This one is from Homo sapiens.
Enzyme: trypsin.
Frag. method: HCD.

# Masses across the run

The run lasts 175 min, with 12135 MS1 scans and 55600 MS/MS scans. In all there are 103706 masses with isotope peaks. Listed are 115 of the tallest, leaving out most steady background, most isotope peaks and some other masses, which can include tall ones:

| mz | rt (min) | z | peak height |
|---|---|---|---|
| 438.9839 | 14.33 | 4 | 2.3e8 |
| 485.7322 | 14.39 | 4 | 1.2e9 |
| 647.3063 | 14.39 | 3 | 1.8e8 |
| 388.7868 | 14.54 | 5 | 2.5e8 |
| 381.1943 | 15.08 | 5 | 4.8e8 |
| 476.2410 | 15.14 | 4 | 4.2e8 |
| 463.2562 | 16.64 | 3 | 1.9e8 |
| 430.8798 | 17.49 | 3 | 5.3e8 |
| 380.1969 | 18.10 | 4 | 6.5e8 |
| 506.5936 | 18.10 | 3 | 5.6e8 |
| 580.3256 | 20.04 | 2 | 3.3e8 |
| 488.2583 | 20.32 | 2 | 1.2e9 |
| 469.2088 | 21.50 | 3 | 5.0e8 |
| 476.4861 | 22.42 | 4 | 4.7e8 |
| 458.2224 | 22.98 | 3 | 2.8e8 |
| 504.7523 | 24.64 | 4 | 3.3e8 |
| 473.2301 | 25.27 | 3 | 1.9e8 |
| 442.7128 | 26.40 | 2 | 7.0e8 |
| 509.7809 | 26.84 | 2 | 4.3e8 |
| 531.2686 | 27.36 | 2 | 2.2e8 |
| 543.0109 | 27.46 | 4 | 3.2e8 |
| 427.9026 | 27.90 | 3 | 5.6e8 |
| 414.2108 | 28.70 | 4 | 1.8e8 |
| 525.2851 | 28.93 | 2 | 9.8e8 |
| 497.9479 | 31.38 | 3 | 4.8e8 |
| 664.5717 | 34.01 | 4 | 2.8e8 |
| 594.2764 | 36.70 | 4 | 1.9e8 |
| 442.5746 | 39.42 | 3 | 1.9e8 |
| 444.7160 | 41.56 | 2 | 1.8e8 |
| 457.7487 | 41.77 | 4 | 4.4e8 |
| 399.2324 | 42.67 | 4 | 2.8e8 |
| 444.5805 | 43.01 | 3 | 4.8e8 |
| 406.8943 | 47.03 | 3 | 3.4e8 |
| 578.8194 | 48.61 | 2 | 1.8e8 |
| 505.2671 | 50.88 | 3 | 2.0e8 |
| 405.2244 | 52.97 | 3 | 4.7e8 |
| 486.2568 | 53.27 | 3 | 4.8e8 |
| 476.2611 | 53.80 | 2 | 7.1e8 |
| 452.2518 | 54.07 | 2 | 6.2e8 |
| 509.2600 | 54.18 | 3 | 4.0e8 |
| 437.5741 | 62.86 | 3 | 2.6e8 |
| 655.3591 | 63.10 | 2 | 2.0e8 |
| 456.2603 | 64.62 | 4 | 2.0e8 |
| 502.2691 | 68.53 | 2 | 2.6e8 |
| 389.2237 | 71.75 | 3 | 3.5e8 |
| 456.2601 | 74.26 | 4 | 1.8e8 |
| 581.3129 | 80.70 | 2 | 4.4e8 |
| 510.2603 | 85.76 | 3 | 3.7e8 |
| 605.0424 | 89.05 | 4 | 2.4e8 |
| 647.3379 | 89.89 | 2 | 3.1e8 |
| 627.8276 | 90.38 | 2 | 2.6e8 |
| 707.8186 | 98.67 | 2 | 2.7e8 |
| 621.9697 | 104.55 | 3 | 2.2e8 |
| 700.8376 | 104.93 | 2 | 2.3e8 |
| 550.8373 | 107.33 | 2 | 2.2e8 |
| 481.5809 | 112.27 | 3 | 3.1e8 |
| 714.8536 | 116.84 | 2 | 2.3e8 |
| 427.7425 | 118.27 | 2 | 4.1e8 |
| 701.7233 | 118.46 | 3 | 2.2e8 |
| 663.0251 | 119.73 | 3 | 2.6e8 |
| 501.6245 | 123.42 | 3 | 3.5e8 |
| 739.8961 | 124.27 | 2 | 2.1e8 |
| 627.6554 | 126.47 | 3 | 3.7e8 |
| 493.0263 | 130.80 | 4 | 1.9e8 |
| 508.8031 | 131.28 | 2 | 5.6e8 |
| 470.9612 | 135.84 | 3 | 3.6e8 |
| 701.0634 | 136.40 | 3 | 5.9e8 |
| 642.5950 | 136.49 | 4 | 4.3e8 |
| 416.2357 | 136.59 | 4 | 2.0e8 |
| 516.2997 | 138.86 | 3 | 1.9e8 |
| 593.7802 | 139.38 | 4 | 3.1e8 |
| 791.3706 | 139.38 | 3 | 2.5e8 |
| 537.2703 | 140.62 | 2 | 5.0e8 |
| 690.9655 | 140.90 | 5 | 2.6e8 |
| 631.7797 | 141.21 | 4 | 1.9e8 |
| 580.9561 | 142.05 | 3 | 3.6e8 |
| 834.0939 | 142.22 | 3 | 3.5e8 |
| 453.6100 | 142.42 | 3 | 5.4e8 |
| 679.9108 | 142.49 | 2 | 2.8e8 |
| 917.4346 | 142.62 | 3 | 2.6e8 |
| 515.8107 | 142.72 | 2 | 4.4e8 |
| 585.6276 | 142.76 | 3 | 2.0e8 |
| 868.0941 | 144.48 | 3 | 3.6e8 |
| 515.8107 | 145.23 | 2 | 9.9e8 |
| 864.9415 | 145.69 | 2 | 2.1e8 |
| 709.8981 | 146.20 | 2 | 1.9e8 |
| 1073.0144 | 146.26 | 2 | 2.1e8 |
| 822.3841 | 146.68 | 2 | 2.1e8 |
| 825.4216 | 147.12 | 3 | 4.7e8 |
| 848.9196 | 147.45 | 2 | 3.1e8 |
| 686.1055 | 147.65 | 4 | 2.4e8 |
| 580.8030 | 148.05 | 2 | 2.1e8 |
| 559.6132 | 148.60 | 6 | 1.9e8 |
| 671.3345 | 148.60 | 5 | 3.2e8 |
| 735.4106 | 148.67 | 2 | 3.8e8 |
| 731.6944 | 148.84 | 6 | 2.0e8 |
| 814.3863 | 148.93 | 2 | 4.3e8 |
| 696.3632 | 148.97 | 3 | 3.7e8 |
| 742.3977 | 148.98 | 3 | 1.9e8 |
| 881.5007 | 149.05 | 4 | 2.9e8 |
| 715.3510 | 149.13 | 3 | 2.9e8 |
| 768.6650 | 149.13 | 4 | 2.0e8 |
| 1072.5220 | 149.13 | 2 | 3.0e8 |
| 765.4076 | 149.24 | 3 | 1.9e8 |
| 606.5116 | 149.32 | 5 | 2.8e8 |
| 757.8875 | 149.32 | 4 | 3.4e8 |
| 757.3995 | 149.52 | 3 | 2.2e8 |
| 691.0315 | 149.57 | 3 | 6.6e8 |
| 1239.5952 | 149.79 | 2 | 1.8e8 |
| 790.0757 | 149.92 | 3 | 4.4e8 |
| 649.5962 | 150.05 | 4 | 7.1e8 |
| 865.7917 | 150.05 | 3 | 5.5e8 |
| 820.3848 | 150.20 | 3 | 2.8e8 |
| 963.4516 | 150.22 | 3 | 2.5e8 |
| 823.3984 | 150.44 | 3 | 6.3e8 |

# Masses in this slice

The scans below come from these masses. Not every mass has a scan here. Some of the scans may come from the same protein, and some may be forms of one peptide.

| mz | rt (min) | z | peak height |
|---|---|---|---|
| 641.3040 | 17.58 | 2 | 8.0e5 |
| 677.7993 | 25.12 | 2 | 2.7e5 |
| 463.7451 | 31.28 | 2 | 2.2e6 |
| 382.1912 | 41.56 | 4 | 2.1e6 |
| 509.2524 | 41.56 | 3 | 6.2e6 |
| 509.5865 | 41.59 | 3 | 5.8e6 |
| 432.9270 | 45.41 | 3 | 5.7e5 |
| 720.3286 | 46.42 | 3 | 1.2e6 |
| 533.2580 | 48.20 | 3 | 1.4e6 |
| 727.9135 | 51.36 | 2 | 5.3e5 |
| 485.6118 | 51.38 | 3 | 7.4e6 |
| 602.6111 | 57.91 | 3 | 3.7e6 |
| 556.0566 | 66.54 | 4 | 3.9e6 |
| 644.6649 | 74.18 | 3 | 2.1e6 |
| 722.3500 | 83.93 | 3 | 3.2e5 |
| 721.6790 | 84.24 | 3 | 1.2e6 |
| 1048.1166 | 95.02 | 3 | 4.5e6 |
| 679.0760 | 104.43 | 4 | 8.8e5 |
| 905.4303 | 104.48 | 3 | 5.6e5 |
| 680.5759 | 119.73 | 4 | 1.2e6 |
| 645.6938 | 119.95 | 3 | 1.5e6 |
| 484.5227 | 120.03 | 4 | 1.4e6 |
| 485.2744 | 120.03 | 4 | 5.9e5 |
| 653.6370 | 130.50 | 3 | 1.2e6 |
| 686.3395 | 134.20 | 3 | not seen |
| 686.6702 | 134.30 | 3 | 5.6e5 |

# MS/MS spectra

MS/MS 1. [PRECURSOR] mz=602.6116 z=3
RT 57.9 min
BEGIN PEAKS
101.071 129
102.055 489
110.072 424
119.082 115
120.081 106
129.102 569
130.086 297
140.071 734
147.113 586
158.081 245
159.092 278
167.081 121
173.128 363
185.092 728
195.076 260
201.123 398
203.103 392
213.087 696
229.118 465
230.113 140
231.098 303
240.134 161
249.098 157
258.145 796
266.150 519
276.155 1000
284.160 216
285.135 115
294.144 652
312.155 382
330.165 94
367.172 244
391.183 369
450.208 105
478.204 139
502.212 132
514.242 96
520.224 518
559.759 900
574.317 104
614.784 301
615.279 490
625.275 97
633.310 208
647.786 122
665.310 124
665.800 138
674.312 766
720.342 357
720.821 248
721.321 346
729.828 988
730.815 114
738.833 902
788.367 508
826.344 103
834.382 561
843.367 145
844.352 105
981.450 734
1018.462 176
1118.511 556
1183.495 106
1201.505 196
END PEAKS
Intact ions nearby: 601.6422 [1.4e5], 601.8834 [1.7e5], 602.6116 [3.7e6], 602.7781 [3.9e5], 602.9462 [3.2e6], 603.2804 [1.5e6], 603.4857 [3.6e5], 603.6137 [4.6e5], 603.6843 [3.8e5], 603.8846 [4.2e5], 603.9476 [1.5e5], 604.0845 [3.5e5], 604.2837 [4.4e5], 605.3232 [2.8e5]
What each peak is: y1 at 147.113; y2 at 276.155; y3 at 391.183; y4 at 520.224; y5 at 633.310; y6 at 720.342; y7 at 834.382; y8 at 981.450; y9 at 1118.511; y9²⁺ at 559.759; y11²⁺ at 674.312; y12²⁺ at 738.833; y13²⁺ at 788.367; b2 at 231.098; b3 at 330.165; y1-H2O at 129.102; y1-NH3 at 130.086; y2-H2O at 258.145; y4-H2O at 502.212; y10-H2O²⁺ at 614.784; y10-NH3²⁺ at 615.279; y11-H2O²⁺ at 665.310; y11-NH3²⁺ at 665.800; y12-H2O²⁺ at 729.828; b2-H2O at 213.087; b3-H2O at 312.155; a1 at 102.055; a2 at 203.103; int(TV-CO) at 173.128; int(TV) at 201.123; int(VE) at 229.118; int(TQ) at 230.113; int(HF) at 285.135; int(TQH) at 367.172; int(TQHF) at 514.242; immonium Q at 101.071; immonium H at 110.072; immonium F at 120.081
Peptide: ETVETQHFNSIEDEK, very high, 99%
Source protein: Ankyrin-3 (ANK3, Q12955)

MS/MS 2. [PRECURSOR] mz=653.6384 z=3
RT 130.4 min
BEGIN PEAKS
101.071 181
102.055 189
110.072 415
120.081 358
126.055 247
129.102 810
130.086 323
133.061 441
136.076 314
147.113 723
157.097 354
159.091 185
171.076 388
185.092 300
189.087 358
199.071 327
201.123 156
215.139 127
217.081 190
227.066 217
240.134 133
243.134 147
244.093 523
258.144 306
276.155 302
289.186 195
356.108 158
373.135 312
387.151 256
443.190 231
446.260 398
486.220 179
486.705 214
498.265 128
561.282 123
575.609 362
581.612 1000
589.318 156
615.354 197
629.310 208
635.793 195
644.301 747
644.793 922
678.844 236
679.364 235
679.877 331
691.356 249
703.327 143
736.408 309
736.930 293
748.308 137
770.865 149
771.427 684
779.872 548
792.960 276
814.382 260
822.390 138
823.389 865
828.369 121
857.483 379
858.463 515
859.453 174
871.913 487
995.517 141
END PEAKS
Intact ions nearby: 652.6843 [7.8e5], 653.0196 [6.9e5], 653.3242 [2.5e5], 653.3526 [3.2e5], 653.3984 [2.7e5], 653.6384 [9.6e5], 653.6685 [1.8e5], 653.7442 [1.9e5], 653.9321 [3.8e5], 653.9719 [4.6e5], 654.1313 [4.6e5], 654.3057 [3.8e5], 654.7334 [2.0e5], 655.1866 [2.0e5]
What each peak is: y1 at 147.113; y2 at 276.155; y4 at 446.260; y5 at 561.282; y7 at 771.427; y8 at 858.463; y9 at 995.517; y9²⁺ at 498.265; y11²⁺ at 629.310; y12²⁺ at 678.844; y14²⁺ at 779.872; y15²⁺ at 823.389; y16²⁺ at 871.913; y16³⁺ at 581.612; b2 at 217.081; y1-H2O at 129.102; y1-NH3 at 130.086; y2-H2O at 258.144; y14-H2O²⁺ at 770.865; y15-H2O²⁺ at 814.382; b2-H2O at 199.071; a1 at 102.055; a2 at 189.087; int(SP-CO) at 157.097; int(SP) at 185.092; int(LE-CO) at 215.139; int(LE) at 243.134; int(PSSD) at 387.151; int(PSSDV) at 486.220; immonium H at 110.072; immonium F at 120.081
Peptide: ESPSSDVFDHSPIDGLEK, very high, 99%
Source protein: Ankyrin-3 (ANK3, Q12955)

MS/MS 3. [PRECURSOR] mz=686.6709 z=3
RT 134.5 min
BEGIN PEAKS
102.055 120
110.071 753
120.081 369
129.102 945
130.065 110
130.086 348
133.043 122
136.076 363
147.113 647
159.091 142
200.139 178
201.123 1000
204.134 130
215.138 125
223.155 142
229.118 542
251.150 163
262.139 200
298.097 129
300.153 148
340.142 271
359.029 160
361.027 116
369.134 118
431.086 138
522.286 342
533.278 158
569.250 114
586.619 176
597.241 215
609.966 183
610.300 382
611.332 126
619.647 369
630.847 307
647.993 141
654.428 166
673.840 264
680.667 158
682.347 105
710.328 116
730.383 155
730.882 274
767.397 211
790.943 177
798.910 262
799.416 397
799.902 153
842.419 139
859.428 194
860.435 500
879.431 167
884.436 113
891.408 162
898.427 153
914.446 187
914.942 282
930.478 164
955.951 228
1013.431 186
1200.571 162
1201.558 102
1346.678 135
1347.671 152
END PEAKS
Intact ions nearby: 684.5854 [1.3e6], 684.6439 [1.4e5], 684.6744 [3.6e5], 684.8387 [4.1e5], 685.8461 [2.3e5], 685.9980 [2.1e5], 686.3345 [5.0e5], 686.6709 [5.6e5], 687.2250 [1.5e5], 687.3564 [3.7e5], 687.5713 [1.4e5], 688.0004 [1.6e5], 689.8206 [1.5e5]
What each peak is: y1 at 147.113; y2 at 262.139; y7 at 859.428; y8 at 930.478; y9²⁺ at 522.286; y12 at 1346.678; y12²⁺ at 673.840; y13²⁺ at 730.383; y14²⁺ at 798.910; y16²⁺ at 914.446; y16³⁺ at 609.966; b2 at 229.118; b3 at 300.153; b5 at 597.241; b6 at 710.328; b9 at 1013.431; y1-H2O at 129.102; y1-NH3 at 130.086; y7-NH3 at 842.419; a2 at 201.123; a5 at 569.250; int(AC[Carbamidomethyl]H) at 369.134; immonium H at 110.071; immonium C(cam) at 133.043; immonium W at 159.091; y16³⁺ 13C at 610.300; y13²⁺ 13C at 730.882; y14²⁺ 13C at 799.416; y7 13C at 860.435; y16²⁺ 13C at 914.942; y12 13C at 1347.671
Peptide: DLAC[Carbamidomethyl]HITSDLATRGPWDK at M+2, very high, 99%
Source protein: Ankyrin-3 (ANK3, Q12955)

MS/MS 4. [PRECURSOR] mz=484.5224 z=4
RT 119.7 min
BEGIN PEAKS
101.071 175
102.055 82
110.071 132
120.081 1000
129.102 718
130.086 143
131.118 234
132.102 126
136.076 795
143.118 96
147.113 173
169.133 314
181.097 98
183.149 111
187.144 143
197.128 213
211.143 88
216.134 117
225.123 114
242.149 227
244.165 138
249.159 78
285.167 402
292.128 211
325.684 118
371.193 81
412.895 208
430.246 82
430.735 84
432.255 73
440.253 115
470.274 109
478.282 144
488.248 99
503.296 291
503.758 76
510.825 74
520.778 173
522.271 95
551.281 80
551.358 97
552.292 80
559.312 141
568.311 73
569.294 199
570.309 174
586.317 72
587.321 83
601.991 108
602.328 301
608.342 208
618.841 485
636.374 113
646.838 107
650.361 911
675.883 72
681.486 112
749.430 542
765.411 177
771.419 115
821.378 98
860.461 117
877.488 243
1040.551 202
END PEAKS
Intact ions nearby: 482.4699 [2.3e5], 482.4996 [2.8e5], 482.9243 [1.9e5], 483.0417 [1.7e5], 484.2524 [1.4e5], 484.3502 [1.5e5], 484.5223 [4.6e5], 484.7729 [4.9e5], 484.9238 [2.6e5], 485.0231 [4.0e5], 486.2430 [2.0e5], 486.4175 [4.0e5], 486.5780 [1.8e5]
What each peak is: y1 at 147.113; y3 at 432.255; y4 at 503.296; y5 at 650.361; y5²⁺ at 325.684; y6 at 749.430; y7 at 877.488; y8 at 1040.551; y8²⁺ at 520.778; y9²⁺ at 570.309; y10²⁺ at 618.841; y10³⁺ at 412.895; b2 at 242.149; b3 at 371.193; b5 at 586.317; y1-H2O at 129.102; y1-NH3 at 130.086; y7-NH3 at 860.461; y7-H2O²⁺ at 430.246; y7-NH3²⁺ at 430.735; b2-NH3 at 225.123; b5-H2O at 568.311; b5-NH3 at 569.294; int(PV-CO) at 169.133; int(LP-CO) at 183.149; int(PV) at 197.128; int(LP) at 211.143; int(SK) at 216.134; int(YQ) at 292.128; int(PVYQ) at 488.248; int(PVYQV) at 587.321; immonium Q at 101.071; immonium E at 102.055; immonium F at 120.081; immonium Y at 136.076
Peptide: IQESKLPVYQVFAREK, very high, 99%
Source protein: Ankyrin-3 (ANK3, Q12955)

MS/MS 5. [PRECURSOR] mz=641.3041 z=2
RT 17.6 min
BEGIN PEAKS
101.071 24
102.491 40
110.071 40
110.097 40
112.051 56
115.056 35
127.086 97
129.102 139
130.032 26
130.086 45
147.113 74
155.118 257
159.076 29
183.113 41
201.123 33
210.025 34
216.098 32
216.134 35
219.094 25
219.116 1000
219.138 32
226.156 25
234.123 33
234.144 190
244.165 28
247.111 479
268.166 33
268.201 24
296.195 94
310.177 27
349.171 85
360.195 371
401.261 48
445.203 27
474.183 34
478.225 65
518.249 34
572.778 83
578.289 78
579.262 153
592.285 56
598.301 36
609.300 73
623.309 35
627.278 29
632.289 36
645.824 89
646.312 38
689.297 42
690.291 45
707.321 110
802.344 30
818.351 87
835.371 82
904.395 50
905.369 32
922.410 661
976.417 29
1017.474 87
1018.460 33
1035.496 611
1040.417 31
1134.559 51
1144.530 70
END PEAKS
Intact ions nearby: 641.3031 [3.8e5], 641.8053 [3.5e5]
What each peak is: y1 at 147.113; y2 at 234.144; y3 at 349.171; y5 at 579.262; y6 at 707.321; y7 at 835.371; y8 at 922.410; y9 at 1035.496; y9²⁺ at 518.249; y10 at 1134.559; b2 at 247.111; b3 at 360.195; y1-H2O at 129.102; y1-NH3 at 130.086; y2-H2O at 216.134; y6-NH3 at 690.291; y7-NH3 at 818.351; y8-H2O at 904.395; y9-NH3 at 1018.460; b2-CH4SO at 183.113; b3-CH4SO at 296.195; a2 at 219.116; precursor-CH4SO²⁺ at 609.300; int(LS) at 201.123; int(SQ) at 216.098; int(SQQT) at 445.203; int(QTED) at 474.183; immonium Q at 101.071
Peptide: M[Oxidation]VLSQQTEDSK, very high, 99%
Source protein: Ankyrin-3 (ANK3, Q12955)

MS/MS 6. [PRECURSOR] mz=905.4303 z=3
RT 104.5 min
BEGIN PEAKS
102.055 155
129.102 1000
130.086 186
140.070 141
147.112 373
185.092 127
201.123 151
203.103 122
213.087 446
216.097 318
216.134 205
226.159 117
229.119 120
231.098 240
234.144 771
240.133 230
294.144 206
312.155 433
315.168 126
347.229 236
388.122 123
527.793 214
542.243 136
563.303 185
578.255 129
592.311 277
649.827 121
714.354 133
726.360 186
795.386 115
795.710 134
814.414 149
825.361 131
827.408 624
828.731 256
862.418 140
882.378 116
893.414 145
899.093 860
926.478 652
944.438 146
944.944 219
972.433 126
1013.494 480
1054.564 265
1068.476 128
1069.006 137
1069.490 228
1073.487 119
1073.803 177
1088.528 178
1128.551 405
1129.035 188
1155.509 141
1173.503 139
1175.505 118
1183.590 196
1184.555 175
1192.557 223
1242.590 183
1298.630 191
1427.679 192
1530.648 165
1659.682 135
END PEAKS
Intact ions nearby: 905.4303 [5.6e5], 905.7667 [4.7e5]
What each peak is: y1 at 147.112; y2 at 234.144; y3 at 347.229; y5 at 563.303; y6 at 726.360; y7 at 827.408; y8 at 926.478; y9 at 1054.564; y9²⁺ at 527.793; y10 at 1183.590; y10²⁺ at 592.311; y11 at 1298.630; y11²⁺ at 649.827; y12 at 1427.679; y12²⁺ at 714.354; y14²⁺ at 814.414; y16²⁺ at 944.944; y17²⁺ at 1013.494; y20²⁺ at 1192.557; b2 at 231.098; b7 at 825.361; b8 at 972.433; b10 at 1173.503; b13 at 1530.648; b14 at 1659.682; y1-H2O at 129.102; y1-NH3 at 130.086; y2-H2O at 216.134; y15-H2O²⁺ at 862.418; y18-NH3²⁺ at 1069.006; b2-H2O at 213.087; b3-H2O at 312.155; b5-H2O at 542.243; b9-H2O at 1068.476; b10-H2O at 1155.509; b10-H2O²⁺ at 578.255; b20-NH3²⁺ at 1175.505; a1 at 102.055; a2 at 203.103; a8 at 944.438; precursor-H2O³⁺ at 899.093; int(TV) at 201.123; int(VE) at 229.119
Peptide: ETVETQHFNSIEDEKVTYSEISK at M+1, very high, 99%
Source protein: Ankyrin-3 (ANK3, Q12955)

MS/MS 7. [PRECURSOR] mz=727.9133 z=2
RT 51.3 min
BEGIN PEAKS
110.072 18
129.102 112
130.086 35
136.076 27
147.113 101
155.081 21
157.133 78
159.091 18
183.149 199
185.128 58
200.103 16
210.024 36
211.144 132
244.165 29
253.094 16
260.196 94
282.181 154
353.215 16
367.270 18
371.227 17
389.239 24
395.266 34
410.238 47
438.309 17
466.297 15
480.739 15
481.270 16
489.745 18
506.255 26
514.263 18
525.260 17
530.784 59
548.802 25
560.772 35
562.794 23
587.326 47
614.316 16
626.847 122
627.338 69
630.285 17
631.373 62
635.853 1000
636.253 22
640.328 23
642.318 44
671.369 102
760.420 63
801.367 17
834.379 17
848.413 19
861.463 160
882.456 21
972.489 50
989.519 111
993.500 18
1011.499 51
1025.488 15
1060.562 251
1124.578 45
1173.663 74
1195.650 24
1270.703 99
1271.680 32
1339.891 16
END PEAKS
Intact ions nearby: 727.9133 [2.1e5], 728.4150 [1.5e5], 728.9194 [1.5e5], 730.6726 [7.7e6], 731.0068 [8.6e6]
What each peak is: y1 at 147.113; y2 at 260.196; y3 at 389.239; y6 at 631.373; y7 at 760.420; y8 at 861.463; y9 at 989.519; y10 at 1060.562; y10²⁺ at 530.784; y11²⁺ at 587.326; y12 at 1270.703; y12²⁺ at 635.853; y13²⁺ at 671.369; b2 at 185.128; b3 at 282.181; b4 at 395.266; b5 at 466.297; y1-H2O at 129.102; y1-NH3 at 130.086; y3-H2O at 371.227; y9-NH3 at 972.489; y12-H2O²⁺ at 626.847; y12-NH3²⁺ at 627.338; a2 at 157.133; a4 at 367.270; a5 at 438.309; int(PL-CO) at 183.149; int(AQ) at 200.103; int(PL) at 211.144; int(PLAQ) at 410.238; int(PLAQTE) at 640.328
Peptide: LAPLAQTEGGKEIK, very high, 99%
Source protein: Ankyrin-3 (ANK3, Q12955)

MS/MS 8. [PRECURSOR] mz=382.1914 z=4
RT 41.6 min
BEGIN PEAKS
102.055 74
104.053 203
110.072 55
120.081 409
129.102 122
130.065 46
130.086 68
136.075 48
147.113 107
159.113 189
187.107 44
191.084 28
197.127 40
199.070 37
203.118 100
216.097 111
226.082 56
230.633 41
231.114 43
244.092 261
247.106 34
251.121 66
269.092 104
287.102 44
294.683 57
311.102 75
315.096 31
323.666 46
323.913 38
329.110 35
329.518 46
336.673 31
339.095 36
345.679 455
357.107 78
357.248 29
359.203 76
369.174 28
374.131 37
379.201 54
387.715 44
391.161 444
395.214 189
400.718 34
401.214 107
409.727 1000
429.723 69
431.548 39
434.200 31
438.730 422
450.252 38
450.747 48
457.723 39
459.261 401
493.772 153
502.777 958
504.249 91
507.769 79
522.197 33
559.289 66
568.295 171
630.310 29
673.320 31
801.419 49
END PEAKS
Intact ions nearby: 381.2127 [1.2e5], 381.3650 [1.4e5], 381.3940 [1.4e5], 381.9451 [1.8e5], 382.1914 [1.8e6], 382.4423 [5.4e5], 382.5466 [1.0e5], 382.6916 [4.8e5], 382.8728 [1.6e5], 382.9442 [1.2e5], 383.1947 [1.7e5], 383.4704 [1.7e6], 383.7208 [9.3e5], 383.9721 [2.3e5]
What each peak is: y1 at 147.113; y4²⁺ at 294.683; y5²⁺ at 359.203; y6²⁺ at 409.727; y7²⁺ at 459.261; y8²⁺ at 502.777; y9²⁺ at 568.295; y9³⁺ at 379.201; b2 at 244.092; b3 at 391.161; b4 at 522.197; y1-H2O at 129.102; y1-NH3 at 130.086; y6-NH3 at 801.419; y6-H2O²⁺ at 400.718; y6-NH3²⁺ at 401.214; y7-H2O²⁺ at 450.252; y7-NH3²⁺ at 450.747; y8-H2O²⁺ at 493.772; y9-H2O²⁺ at 559.289; b2-H2O at 226.082; b3-NH3 at 374.131; a2 at 216.097; int(SV-CO) at 159.113; int(SV) at 187.107; immonium E at 102.055; immonium M at 104.053; immonium F at 120.081
Peptide: NEFMSVTERERK, very high, 99%
Source protein: Ankyrin-3 (ANK3, Q12955)

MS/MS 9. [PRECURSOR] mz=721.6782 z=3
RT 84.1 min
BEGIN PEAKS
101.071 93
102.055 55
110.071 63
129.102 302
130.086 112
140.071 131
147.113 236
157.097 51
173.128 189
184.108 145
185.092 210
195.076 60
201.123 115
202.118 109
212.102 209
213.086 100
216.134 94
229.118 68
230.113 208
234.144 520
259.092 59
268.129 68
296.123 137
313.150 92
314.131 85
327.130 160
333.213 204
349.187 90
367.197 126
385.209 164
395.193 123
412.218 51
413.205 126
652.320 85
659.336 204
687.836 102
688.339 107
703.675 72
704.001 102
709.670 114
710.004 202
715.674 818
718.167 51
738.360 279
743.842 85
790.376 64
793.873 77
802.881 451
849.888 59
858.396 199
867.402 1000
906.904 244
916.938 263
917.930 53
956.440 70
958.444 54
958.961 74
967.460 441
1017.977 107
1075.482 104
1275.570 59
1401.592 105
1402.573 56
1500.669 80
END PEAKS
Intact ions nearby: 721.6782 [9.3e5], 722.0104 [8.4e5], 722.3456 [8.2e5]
What each peak is: y1 at 147.113; y2 at 234.144; y3 at 333.213; y6 at 659.336; y7 at 790.376; y11²⁺ at 652.320; y12²⁺ at 687.836; y13²⁺ at 738.360; y14²⁺ at 802.881; y15²⁺ at 867.402; y16²⁺ at 916.938; y17²⁺ at 967.460; y18²⁺ at 1017.977; b2 at 230.113; b15²⁺ at 858.396; y1-H2O at 129.102; y1-NH3 at 130.086; y2-H2O at 216.134; y14-H2O²⁺ at 793.873; b2-H2O at 212.102; b2-NH3 at 213.086; b3-H2O at 313.150; b3-NH3 at 314.131; b4-H2O at 412.218; b4-NH3 at 413.205; b13-H2O²⁺ at 743.842; b15-NH3²⁺ at 849.888; b16-H2O²⁺ at 906.904; b17-H2O²⁺ at 956.440; a1 at 101.071; a2 at 202.118; precursor-H2O³⁺ at 715.674; int(TV-CO) at 173.128; int(TV) at 201.123; int(VE) at 229.118; int(EE) at 259.092; int(PND) at 327.130; immonium E at 102.055; y12²⁺ 13C at 688.339
Peptide: QTTVEETAVEREMPNDVSK, very high, 99%
Source protein: Ankyrin-3 (ANK3, Q12955)

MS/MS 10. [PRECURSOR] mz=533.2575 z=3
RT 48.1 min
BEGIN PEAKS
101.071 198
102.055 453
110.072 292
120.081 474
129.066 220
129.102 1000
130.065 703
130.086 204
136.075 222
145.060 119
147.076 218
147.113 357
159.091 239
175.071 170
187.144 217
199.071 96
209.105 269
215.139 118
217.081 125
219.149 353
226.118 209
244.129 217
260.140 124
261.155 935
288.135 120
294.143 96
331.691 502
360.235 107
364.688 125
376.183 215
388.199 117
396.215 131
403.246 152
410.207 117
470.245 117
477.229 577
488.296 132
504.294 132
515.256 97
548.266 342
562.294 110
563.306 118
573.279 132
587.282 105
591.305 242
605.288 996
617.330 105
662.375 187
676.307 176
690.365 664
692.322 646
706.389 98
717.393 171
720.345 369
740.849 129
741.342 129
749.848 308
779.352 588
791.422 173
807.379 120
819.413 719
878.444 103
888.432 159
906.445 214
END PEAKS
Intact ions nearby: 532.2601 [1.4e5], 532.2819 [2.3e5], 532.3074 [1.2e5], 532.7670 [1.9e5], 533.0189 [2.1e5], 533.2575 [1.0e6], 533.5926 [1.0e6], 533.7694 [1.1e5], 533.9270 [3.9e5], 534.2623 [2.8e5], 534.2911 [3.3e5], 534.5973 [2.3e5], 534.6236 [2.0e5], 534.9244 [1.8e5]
What each peak is: y1 at 147.113; y2 at 261.155; y3 at 376.183; y4 at 477.229; y5 at 548.266; y6 at 605.288; y7 at 692.322; y8 at 779.352; y12²⁺ at 676.307; y13²⁺ at 749.848; b3 at 403.246; b4 at 504.294; b5 at 690.365; b6 at 819.413; b6²⁺ at 410.207; b7 at 906.445; y1-H2O at 129.102; y1-NH3 at 130.086; y2-NH3 at 244.129; y6-H2O at 587.282; y6-H2O²⁺ at 294.143; y13-H2O²⁺ at 740.849; b7-H2O at 888.432; a2 at 219.149; a5 at 662.375; a6 at 791.422; a7 at 878.444; int(GA-CO) at 101.071; int(GA) at 129.066; int(SG) at 145.060; int(SS-CO) at 147.076; int(SS) at 175.071; int(ES-H2O) at 199.071; int(ES) at 217.081; int(TW-CO) at 260.140; int(TW) at 288.135; int(RTWE) at 573.279; int(FRTW) at 591.305; immonium E at 102.055; immonium F at 120.081; immonium W at 159.091
Peptide: VFRTWESSGATN[Deamidated]NK, high, 95%
Source protein: Ankyrin-3 (ANK3, Q12955)

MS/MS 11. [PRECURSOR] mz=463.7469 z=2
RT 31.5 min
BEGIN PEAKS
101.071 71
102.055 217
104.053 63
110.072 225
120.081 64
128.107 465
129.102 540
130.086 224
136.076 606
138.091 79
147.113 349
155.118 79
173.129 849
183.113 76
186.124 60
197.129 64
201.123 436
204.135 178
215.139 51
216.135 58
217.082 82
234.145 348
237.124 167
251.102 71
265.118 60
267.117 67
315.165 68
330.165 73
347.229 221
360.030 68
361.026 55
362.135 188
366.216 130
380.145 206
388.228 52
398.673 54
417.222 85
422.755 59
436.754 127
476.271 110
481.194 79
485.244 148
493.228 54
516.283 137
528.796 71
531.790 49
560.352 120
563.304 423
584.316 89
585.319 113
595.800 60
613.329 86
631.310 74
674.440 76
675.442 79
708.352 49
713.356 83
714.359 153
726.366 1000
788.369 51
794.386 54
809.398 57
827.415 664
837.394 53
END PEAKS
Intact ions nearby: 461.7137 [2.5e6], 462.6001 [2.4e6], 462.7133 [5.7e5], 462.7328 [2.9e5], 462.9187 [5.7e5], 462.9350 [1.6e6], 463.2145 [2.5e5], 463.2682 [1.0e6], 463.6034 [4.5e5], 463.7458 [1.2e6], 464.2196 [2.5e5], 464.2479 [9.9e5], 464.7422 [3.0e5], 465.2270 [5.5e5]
What each peak is: y1 at 147.113; y2 at 234.145; y3 at 347.229; y4 at 476.271; y5 at 563.304; y6 at 726.366; y7 at 827.415; b2 at 201.123; y1-H2O at 129.102; y1-NH3 at 130.086; y2-H2O at 216.135; y6-H2O at 708.352; y7-H2O at 809.398; b2-H2O at 183.113; a2 at 173.129; int(SE) at 217.082; int(TY-CO) at 237.124; int(YS) at 251.102; int(TY) at 265.118; int(SEI) at 330.165; int(YSE-H2O) at 362.135; int(YSE) at 380.145; int(TYSE) at 481.194; int(YSEI) at 493.228; immonium E at 102.055; immonium Y at 136.076
Peptide: VTYSEISK, very high, 99%
Source protein: Ankyrin-3 (ANK3, Q12955)
Probable co-eluting peptide: RQAEVELASRVK (3+), giving b4 at 485.244; y5 at 560.352; b5 at 584.316; b6 at 713.356

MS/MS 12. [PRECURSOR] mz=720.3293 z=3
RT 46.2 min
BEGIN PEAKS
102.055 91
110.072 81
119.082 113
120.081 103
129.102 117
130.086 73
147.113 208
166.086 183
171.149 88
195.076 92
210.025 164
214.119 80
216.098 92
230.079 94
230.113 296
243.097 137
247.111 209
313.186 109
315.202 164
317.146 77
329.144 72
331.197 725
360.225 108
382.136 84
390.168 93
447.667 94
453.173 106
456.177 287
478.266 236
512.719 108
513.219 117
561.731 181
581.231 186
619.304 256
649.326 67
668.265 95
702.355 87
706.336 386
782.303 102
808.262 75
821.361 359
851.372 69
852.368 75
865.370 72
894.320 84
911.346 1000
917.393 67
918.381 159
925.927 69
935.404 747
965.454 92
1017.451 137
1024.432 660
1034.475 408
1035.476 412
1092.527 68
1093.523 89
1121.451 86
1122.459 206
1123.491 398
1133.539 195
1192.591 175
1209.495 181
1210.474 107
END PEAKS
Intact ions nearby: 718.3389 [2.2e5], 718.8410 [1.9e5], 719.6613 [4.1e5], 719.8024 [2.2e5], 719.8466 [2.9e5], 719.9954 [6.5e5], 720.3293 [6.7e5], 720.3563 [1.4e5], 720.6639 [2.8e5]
What each peak is: y1 at 147.113; y3 at 360.225; y6 at 619.304; y7 at 706.336; y8 at 821.361; y9 at 935.404; y10 at 1034.475; y11 at 1133.539; b3 at 382.136; b4 at 453.173; b5 at 581.231; b6 at 668.265; b7 at 782.303; b8 at 911.346; b8²⁺ at 456.177; b9 at 1024.432; b9²⁺ at 512.719; b10 at 1123.491; y1-H2O at 129.102; y1-NH3 at 130.086; y9-H2O at 917.393; y9-NH3 at 918.381; y10-NH3 at 1017.451; b8-NH3 at 894.320; b8-NH3²⁺ at 447.667; int(VN) at 214.119; int(QS) at 216.098; int(ND) at 230.079; int(VVN) at 313.186; int(VND) at 329.144; immonium E at 102.055; immonium H at 110.072; b9²⁺ 13C at 513.219; y10 13C at 1035.476
Peptide: DEHAQSNEIVVNDSGSDNVK at M+2, very high, 99%
Source protein: Ankyrin-3 (ANK3, Q12955)

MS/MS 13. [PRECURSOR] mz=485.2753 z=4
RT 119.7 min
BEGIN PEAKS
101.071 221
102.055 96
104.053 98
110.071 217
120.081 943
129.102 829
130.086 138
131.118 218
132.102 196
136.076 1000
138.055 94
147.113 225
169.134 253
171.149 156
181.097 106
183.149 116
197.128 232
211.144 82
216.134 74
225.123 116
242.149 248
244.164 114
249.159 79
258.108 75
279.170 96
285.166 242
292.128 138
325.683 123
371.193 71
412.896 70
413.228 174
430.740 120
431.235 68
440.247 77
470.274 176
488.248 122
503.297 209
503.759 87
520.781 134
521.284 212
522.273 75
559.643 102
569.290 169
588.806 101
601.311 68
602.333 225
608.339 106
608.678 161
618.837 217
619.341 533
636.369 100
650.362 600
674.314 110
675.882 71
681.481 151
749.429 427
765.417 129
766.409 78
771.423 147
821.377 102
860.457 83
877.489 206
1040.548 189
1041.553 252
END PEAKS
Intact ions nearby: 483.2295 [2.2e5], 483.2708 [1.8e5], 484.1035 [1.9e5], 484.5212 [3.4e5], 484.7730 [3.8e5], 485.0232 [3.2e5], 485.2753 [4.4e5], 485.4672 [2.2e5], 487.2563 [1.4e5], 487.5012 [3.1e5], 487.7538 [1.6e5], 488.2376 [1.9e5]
What each peak is: y1 at 147.113; y4 at 503.297; y5 at 650.362; y5²⁺ at 325.683; y6 at 749.429; y7 at 877.489; y8 at 1040.548; y8²⁺ at 520.781; y10²⁺ at 618.837; y10³⁺ at 412.896; b2 at 242.149; b3 at 371.193; y1-H2O at 129.102; y1-NH3 at 130.086; y7-NH3 at 860.457; y7-NH3²⁺ at 430.740; b2-NH3 at 225.123; b5-NH3 at 569.290; b9-NH3 at 1041.553; b9-NH3²⁺ at 521.284; int(PV-CO) at 169.134; int(LP-CO) at 183.149; int(PV) at 197.128; int(LP) at 211.144; int(SK) at 216.134; int(QE) at 258.108; int(YQ) at 292.128; int(PVYQ) at 488.248; immonium Q at 101.071; immonium E at 102.055; immonium F at 120.081; immonium Y at 136.076; y10³⁺ 13C at 413.228; y10²⁺ 13C at 619.341
Peptide: IQESKLPVYQVFAREK at M+3, very high, 99%
Source protein: Ankyrin-3 (ANK3, Q12955)

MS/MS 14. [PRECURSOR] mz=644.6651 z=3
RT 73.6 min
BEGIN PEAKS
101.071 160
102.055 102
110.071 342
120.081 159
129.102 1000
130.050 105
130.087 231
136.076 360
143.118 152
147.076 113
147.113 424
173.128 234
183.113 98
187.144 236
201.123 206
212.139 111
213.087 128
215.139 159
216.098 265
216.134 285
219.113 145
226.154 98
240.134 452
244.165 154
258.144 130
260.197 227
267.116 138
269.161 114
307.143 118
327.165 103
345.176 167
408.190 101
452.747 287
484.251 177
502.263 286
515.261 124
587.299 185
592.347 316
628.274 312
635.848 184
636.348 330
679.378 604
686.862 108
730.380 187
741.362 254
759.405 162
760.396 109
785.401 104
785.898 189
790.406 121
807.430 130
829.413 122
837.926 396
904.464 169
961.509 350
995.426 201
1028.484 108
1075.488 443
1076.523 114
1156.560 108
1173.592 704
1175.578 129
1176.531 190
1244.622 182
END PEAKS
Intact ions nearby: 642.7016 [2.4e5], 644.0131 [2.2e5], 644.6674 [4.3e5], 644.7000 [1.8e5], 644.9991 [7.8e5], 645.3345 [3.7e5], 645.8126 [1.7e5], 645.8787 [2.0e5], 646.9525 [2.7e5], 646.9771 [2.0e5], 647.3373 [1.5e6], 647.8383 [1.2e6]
What each peak is: y1 at 147.113; y2 at 260.197; y5 at 592.347; y6 at 679.378; y7 at 807.430; y8²⁺ at 452.747; y9 at 961.509; y10 at 1076.523; y11 at 1173.592; y11²⁺ at 587.299; y12 at 1244.622; y13²⁺ at 686.862; y14²⁺ at 730.380; y16²⁺ at 837.926; b3 at 258.144; b4 at 345.176; b8 at 759.405; y1-H2O at 129.102; y1-NH3 at 130.087; y7-NH3 at 790.406; y11-NH3 at 1156.560; y15-H2O²⁺ at 785.401; y15-NH3²⁺ at 785.898; y16-NH3²⁺ at 829.413; b3-H2O at 240.134; b4-H2O at 327.165; int(SI-CO) at 173.128; int(SI-H2O) at 183.113; int(SI) at 201.123; int(PD) at 213.087; int(SQ) at 216.098; int(SK) at 216.134; immonium Q at 101.071; immonium F at 120.081
Peptide: GSISQSKAPDGPQSGFQLK, very high, 99%
Source protein: Ankyrin-3 (ANK3, Q12955)

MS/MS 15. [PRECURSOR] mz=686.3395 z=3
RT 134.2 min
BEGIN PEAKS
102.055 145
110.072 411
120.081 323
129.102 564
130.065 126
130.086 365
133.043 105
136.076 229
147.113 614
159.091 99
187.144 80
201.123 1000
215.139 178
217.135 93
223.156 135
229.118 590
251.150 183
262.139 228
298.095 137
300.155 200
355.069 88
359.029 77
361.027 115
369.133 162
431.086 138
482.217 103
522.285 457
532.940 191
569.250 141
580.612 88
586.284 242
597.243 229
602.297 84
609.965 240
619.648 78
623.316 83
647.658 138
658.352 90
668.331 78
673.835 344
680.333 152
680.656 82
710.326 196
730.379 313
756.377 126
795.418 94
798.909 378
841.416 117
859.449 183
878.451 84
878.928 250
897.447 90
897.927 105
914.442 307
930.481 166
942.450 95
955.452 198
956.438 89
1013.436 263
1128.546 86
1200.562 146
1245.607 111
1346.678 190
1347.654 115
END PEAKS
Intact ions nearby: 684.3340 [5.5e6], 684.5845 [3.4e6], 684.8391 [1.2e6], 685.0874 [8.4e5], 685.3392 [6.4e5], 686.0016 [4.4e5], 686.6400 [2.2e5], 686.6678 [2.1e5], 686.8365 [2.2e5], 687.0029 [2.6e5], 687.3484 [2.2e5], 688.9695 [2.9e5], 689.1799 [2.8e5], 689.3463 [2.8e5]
What each peak is: y1 at 147.113; y2 at 262.139; y5 at 602.297; y7 at 859.449; y8 at 930.481; y9²⁺ at 522.285; y11 at 1245.607; y11²⁺ at 623.316; y12 at 1346.678; y12²⁺ at 673.835; y13²⁺ at 730.379; y14²⁺ at 798.909; y15²⁺ at 878.928; y15³⁺ at 586.284; y16²⁺ at 914.442; y16³⁺ at 609.965; y17³⁺ at 647.658; b2 at 229.118; b3 at 300.155; b5 at 597.243; b6 at 710.326; b9 at 1013.436; b14²⁺ at 756.377; b16²⁺ at 897.927; b17²⁺ at 955.452; y1-H2O at 129.102; y1-NH3 at 130.086; y7-H2O at 841.416; a2 at 201.123; a5 at 569.250; precursor-NH3³⁺ at 680.333; int(IT-CO) at 187.144; int(IT) at 215.139; int(HI-CO) at 223.156; int(HI) at 251.150; int(C[Carbamidomethyl]H) at 298.095; int(AC[Carbamidomethyl]H) at 369.133; int(LAC[Carbamidomethyl]H) at 482.217; immonium H at 110.072; immonium C(cam) at 133.043; immonium W at 159.091
Peptide: DLAC[Carbamidomethyl]HITSDLATRGPWDK at M+1, very high, 99%
Source protein: Ankyrin-3 (ANK3, Q12955)

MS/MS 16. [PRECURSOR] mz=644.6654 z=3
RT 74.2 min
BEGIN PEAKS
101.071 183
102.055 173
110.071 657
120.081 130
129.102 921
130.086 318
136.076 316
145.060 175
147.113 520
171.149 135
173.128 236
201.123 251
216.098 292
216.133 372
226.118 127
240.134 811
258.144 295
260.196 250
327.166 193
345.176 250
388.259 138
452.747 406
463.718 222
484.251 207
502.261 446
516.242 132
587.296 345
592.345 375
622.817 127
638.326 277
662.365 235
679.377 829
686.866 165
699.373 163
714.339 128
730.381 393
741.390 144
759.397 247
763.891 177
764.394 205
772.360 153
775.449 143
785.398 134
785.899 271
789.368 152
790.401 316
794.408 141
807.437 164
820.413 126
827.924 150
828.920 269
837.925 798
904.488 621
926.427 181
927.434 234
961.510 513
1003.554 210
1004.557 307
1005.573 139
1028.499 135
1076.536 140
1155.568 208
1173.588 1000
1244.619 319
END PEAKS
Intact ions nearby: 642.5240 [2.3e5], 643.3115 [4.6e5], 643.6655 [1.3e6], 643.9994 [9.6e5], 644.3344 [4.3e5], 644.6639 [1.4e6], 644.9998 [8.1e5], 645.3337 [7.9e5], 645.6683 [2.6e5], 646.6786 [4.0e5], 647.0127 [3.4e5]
Same precursor as scan 14. Shared peaks include scan 14's y9, y10, y11, y11²⁺, y12, y13²⁺, y14²⁺ and y16²⁺.
What each peak is: y1 at 147.113; y2 at 260.196; y3 at 388.259; y5 at 592.345; y6 at 679.377; y7 at 807.437; y8 at 904.488; y8²⁺ at 452.747; y9 at 961.510; y10 at 1076.536; y11 at 1173.588; y11²⁺ at 587.296; y12 at 1244.619; y12²⁺ at 622.817; y13²⁺ at 686.866; y14²⁺ at 730.381; y15²⁺ at 794.408; y16²⁺ at 837.925; b2 at 145.060; b3 at 258.144; b4 at 345.176; b8 at 759.397; b11 at 1028.499; y1-H2O at 129.102; y1-NH3 at 130.086; y7-NH3 at 790.401; y11-H2O at 1155.568; y15-H2O²⁺ at 785.398; y15-NH3²⁺ at 785.899; y16-H2O²⁺ at 828.920; b3-H2O at 240.134; b4-H2O at 327.166; b8-H2O at 741.390; int(SI-CO) at 173.128; int(SI) at 201.123; int(SQ) at 216.098; int(SK) at 216.133; int(PQ) at 226.118; immonium Q at 101.071; immonium F at 120.081
Peptide: GSISQSKAPDGPQSGFQLK, very high, 99%
Source protein: Ankyrin-3 (ANK3, Q12955)

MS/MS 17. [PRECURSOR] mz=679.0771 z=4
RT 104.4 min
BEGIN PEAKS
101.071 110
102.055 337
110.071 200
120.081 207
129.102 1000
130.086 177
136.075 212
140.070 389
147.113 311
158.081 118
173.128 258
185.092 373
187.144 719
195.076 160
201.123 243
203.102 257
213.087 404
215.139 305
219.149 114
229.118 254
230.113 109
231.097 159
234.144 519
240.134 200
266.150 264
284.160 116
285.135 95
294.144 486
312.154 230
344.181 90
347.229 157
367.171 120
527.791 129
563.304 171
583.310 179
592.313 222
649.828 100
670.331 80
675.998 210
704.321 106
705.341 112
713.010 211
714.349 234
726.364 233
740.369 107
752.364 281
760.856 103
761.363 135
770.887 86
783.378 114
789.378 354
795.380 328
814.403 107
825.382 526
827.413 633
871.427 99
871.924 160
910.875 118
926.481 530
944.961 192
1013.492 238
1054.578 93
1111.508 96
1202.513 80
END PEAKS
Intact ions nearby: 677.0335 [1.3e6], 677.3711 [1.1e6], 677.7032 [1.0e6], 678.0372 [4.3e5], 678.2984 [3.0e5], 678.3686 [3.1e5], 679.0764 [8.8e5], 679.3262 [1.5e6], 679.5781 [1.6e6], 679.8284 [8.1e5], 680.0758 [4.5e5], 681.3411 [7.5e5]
Compared with scan 1, the neutral mass is about 907.47 Da heavier. Shared peaks include scan 1's b2 and y1. Shifted by that mass, divided by the ion's charge: scan 1's y9²⁺ to 1013.492 (y17²⁺ here).
What each peak is: y1 at 147.113; y2 at 234.144; y3 at 347.229; y5 at 563.304; y6 at 726.364; y7 at 827.413; y8 at 926.481; y9 at 1054.578; y9²⁺ at 527.791; y10²⁺ at 592.313; y11²⁺ at 649.828; y12²⁺ at 714.349; y13²⁺ at 770.887; y14²⁺ at 814.403; y15²⁺ at 871.427; y16²⁺ at 944.961; y17²⁺ at 1013.492; y17³⁺ at 675.998; y19³⁺ at 752.364; y20³⁺ at 795.380; b2 at 231.097; y1-H2O at 129.102; y1-NH3 at 130.086; y10-H2O²⁺ at 583.310; y12-H2O²⁺ at 705.341; b2-H2O at 213.087; b3-H2O at 312.154; a1 at 102.055; a2 at 203.102; int(TV-CO) at 173.128; int(TV) at 201.123; int(VE) at 229.118; int(TQ) at 230.113; int(HF) at 285.135; int(TQH) at 367.171; immonium Q at 101.071; immonium H at 110.071; immonium F at 120.081; immonium Y at 136.075; y15²⁺ 13C at 871.924
Peptide: ETVETQHFNSIEDEKVTYSEISK, very high, 99%
Source protein: Ankyrin-3 (ANK3, Q12955)

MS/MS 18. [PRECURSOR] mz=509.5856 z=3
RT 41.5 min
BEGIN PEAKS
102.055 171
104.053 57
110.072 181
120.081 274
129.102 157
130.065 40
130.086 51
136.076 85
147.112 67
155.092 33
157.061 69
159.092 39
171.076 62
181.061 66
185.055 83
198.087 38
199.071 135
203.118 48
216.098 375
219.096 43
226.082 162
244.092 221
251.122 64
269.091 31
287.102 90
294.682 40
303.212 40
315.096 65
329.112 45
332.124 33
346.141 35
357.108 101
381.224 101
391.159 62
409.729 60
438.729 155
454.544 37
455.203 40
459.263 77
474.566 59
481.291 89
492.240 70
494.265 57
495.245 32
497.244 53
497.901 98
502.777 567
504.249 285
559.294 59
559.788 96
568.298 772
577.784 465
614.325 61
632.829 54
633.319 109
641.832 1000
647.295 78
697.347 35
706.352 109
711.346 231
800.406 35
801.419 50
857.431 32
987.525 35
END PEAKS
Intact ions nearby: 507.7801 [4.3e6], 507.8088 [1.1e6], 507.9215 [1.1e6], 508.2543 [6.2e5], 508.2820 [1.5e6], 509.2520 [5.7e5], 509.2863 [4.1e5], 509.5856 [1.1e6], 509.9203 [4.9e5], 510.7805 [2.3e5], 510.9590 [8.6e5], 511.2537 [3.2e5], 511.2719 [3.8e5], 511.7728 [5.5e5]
What each peak is: y1 at 147.112; y2 at 303.212; y4²⁺ at 294.682; y6²⁺ at 409.729; y7²⁺ at 459.263; y8²⁺ at 502.777; y9²⁺ at 568.298; y10²⁺ at 641.832; y11²⁺ at 706.352; b2 at 244.092; b3 at 391.159; y1-H2O at 129.102; y1-NH3 at 130.086; y6-NH3 at 801.419; y8-NH3 at 987.525; y8-NH3²⁺ at 494.265; y9-H2O²⁺ at 559.294; y9-NH3²⁺ at 559.788; y10-H2O²⁺ at 632.829; y10-NH3²⁺ at 633.319; y11-H2O²⁺ at 697.347; b2-H2O at 226.082; a2 at 216.098; immonium E at 102.055; immonium M at 104.053; immonium F at 120.081
Peptide: NEFMSVTERERK at M+1, very high, 99%
Source protein: Ankyrin-3 (ANK3, Q12955)

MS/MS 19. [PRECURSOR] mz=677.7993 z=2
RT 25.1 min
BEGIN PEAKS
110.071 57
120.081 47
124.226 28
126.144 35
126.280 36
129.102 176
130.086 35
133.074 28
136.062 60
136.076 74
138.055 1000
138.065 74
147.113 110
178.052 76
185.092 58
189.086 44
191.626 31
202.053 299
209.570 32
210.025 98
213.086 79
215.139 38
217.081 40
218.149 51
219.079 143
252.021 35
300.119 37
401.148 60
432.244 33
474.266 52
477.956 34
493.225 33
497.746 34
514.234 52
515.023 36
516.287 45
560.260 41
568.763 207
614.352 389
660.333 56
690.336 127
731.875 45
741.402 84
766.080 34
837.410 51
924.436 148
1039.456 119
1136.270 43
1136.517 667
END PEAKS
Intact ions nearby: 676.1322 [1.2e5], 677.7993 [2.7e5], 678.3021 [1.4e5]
What each peak is: y1 at 147.113; y2 at 218.149; y4 at 474.266; y6 at 690.336; y7 at 837.410; y8 at 924.436; y9 at 1039.456; y10 at 1136.517; y10²⁺ at 568.763; b2 at 219.079; y1-H2O at 129.102; y1-NH3 at 130.086; int(PDS) at 300.119; immonium F at 120.081
Peptide: AM[Oxidation]PDSFSEQQAK, very high, 99%
Source protein: Ankyrin-3 (ANK3, Q12955)

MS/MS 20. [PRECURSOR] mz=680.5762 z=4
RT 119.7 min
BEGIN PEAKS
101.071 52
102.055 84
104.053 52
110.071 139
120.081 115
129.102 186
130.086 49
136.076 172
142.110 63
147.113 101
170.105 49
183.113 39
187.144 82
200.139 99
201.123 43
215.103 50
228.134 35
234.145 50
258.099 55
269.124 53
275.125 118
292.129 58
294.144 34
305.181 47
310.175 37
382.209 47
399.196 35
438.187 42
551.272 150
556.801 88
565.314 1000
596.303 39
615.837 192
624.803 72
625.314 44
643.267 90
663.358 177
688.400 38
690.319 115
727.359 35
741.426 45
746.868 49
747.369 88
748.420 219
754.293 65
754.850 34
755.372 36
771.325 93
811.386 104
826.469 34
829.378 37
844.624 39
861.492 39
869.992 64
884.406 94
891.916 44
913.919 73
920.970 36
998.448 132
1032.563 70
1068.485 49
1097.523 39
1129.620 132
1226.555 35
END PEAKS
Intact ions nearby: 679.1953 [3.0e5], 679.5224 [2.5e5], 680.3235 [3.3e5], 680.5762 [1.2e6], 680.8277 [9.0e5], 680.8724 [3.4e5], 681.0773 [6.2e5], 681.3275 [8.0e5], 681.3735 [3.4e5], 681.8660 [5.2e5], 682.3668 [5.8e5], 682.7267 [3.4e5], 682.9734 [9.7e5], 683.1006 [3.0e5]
What each peak is: y1 at 147.113; y3 at 399.196; y5 at 643.267; y6 at 771.325; y7 at 884.406; y8 at 998.448; y9 at 1097.523; y10 at 1226.555; b2 at 275.125; b3 at 438.187; b4 at 551.272; b10²⁺ at 624.803; b11²⁺ at 690.319; b12²⁺ at 746.868; b13²⁺ at 811.386; y1-H2O at 129.102; y1-NH3 at 130.086; y6-NH3 at 754.293; immonium Q at 101.071; immonium E at 102.055; immonium M at 104.053; immonium H at 110.071; immonium Y at 136.076; b12²⁺ 13C at 747.369
Peptide: HHYLPEKEVDMIEVNLQDEHDK at M+1, very high, 99%
Source protein: Ankyrin-3 (ANK3, Q12955)

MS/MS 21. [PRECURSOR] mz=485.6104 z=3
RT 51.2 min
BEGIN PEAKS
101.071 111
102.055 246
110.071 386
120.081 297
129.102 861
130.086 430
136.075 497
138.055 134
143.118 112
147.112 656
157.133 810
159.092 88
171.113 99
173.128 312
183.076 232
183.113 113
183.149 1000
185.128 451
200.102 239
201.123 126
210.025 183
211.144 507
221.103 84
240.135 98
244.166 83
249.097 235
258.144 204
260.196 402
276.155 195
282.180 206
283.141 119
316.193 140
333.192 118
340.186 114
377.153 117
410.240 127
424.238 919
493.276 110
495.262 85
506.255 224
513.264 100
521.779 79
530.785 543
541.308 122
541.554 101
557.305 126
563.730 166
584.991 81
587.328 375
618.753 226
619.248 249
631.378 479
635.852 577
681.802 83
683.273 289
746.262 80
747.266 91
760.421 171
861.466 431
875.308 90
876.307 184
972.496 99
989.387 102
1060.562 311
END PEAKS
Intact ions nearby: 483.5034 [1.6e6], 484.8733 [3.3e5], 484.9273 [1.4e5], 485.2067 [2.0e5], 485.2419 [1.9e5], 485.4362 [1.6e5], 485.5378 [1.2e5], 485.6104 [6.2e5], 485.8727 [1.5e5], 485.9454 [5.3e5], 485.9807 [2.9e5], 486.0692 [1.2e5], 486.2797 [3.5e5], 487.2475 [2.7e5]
Same neutral mass as scan 7, at another charge and at about the same time. The peaks in common include that scan's y2, y6, y7, y8, y10, y10²⁺, y11²⁺ and y12²⁺.
What each peak is: y1 at 147.112; y2 at 260.196; y6 at 631.378; y6²⁺ at 316.193; y7 at 760.421; y8 at 861.466; y9²⁺ at 495.262; y10 at 1060.562; y10²⁺ at 530.785; y11²⁺ at 587.328; y12²⁺ at 635.852; y12³⁺ at 424.238; b2 at 185.128; b3 at 282.180; y1-H2O at 129.102; y1-NH3 at 130.086; y9-NH3 at 972.496; y10-H2O²⁺ at 521.779; a2 at 157.133; int(PLAQ) at 410.240; immonium Q at 101.071; immonium E at 102.055
Peptide: LAPLAQTEGGKEIK, very high, 99%
Source protein: Ankyrin-3 (ANK3, Q12955)

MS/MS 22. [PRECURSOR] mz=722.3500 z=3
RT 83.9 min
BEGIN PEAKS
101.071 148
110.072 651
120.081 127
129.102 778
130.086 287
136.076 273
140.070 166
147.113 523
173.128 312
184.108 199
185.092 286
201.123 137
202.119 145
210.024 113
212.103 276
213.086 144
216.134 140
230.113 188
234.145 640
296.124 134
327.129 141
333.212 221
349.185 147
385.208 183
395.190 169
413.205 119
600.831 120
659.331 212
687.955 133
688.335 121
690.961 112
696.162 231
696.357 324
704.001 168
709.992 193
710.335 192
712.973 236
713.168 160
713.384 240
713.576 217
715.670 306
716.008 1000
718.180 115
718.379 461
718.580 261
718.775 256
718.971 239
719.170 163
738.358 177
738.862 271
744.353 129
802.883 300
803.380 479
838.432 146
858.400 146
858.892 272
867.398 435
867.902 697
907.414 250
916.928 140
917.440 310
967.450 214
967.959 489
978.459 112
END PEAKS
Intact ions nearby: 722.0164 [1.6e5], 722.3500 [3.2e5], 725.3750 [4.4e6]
What each peak is: y1 at 147.113; y2 at 234.145; y3 at 333.212; y6 at 659.331; y13²⁺ at 738.358; y14²⁺ at 802.883; y15²⁺ at 867.398; y16²⁺ at 916.928; y17²⁺ at 967.450; b2 at 230.113; b15²⁺ at 858.400; y1-H2O at 129.102; y1-NH3 at 130.086; y2-H2O at 216.134; y15-NH3²⁺ at 858.892; b2-H2O at 212.103; b2-NH3 at 213.086; b4-NH3 at 413.205; b16-NH3²⁺ at 907.414; a1 at 101.071; a2 at 202.119; precursor-H2O³⁺ at 715.670; precursor-NH3³⁺ at 716.008; int(PND) at 327.129; y13²⁺ 13C at 738.862; y14²⁺ 13C at 803.380; y15²⁺ 13C at 867.902; y17²⁺ 13C at 967.959
Peptide: QTTVEETAVEREMPNDVSK at M+2, very high, 99%
Source protein: Ankyrin-3 (ANK3, Q12955)

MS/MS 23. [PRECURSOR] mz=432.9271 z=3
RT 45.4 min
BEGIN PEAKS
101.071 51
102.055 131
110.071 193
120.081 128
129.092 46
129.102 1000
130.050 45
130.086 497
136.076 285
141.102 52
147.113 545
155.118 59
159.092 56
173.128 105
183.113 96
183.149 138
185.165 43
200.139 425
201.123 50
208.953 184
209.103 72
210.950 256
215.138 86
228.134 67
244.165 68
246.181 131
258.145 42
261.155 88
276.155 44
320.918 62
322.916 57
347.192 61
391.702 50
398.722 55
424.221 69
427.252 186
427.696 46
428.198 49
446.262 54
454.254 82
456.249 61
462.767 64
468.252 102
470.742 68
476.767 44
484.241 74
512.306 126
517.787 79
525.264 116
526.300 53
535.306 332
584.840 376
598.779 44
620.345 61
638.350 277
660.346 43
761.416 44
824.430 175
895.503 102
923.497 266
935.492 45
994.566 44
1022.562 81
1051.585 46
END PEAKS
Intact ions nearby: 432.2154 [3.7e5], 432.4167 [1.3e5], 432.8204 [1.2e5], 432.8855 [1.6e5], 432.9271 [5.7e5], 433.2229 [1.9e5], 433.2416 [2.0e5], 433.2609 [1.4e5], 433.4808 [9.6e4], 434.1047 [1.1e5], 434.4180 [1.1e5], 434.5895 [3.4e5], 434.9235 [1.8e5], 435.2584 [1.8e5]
What each peak is: y1 at 147.113; y2 at 246.181; y3²⁺ at 173.128; y8²⁺ at 535.306; y9²⁺ at 584.840; b7²⁺ at 476.767; b8 at 1051.585; b8²⁺ at 526.300; y1-H2O at 129.102; y1-NH3 at 130.086; b7-NH3 at 935.492; b7-NH3²⁺ at 468.252; b8-NH3²⁺ at 517.787; precursor-NH3³⁺ at 427.252; immonium E at 102.055; immonium Y at 136.076
Peptide: KVLYREYVVK, very high, 99%
Source protein: Ankyrin-3 (ANK3, Q12955)

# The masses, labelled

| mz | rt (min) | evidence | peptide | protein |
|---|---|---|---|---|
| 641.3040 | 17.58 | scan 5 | M[Oxidation]VLSQQTEDSK | ANK3 |
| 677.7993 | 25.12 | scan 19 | AM[Oxidation]PDSFSEQQAK | ANK3 |
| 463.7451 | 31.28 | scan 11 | VTYSEISK | ANK3 |
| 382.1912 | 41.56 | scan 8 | NEFMSVTERERK | ANK3 |
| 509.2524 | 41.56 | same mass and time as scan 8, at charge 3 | NEFMSVTERERK | ANK3 |
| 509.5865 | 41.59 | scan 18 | NEFMSVTERERK at M+1 | ANK3 |
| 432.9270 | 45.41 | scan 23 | KVLYREYVVK | ANK3 |
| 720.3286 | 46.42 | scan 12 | DEHAQSNEIVVNDSGSDNVK at M+2 | ANK3 |
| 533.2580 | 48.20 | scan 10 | VFRTWESSGATN[Deamidated]NK | ANK3 |
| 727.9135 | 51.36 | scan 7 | LAPLAQTEGGKEIK | ANK3 |
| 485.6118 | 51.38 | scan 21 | LAPLAQTEGGKEIK | ANK3 |
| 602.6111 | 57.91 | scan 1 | ETVETQHFNSIEDEK | ANK3 |
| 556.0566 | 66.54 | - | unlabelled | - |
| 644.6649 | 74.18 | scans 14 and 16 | GSISQSKAPDGPQSGFQLK | ANK3 |
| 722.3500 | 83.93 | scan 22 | QTTVEETAVEREMPNDVSK at M+2 | ANK3 |
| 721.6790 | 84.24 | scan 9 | QTTVEETAVEREMPNDVSK | ANK3 |
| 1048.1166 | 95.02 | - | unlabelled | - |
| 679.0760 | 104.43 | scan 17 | ETVETQHFNSIEDEKVTYSEISK | ANK3 |
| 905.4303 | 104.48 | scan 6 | ETVETQHFNSIEDEKVTYSEISK at M+1 | ANK3 |
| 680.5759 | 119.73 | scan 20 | HHYLPEKEVDMIEVNLQDEHDK at M+1 | ANK3 |
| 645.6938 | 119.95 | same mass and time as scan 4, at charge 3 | IQESKLPVYQVFAREK | ANK3 |
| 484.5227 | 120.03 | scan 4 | IQESKLPVYQVFAREK | ANK3 |
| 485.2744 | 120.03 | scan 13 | IQESKLPVYQVFAREK at M+3 | ANK3 |
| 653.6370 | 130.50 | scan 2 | ESPSSDVFDHSPIDGLEK | ANK3 |
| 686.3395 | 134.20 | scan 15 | DLAC[Carbamidomethyl]HITSDLATRGPWDK at M+1 | ANK3 |
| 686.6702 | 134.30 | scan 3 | DLAC[Carbamidomethyl]HITSDLATRGPWDK at M+2 | ANK3 |

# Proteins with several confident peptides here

- Scans 1, 2, 3, 4, 5, 6, 7, 8, 9, 10, 11, 12, 13, 14, 15, 16, 17, 18, 19, 20, 21, 22 and 23: 16 peptides of Ankyrin-3 (ANK3, Q12955). These scans cover residues 2676-2686, 2693-2711, 2751-2766, 2791-2810, 2820-2849, 2851-2864, 2895-2906, 2927-2936, 3002-3024, 3059-3090, 3220-3238 and 3271-3292 of its 4377 residues.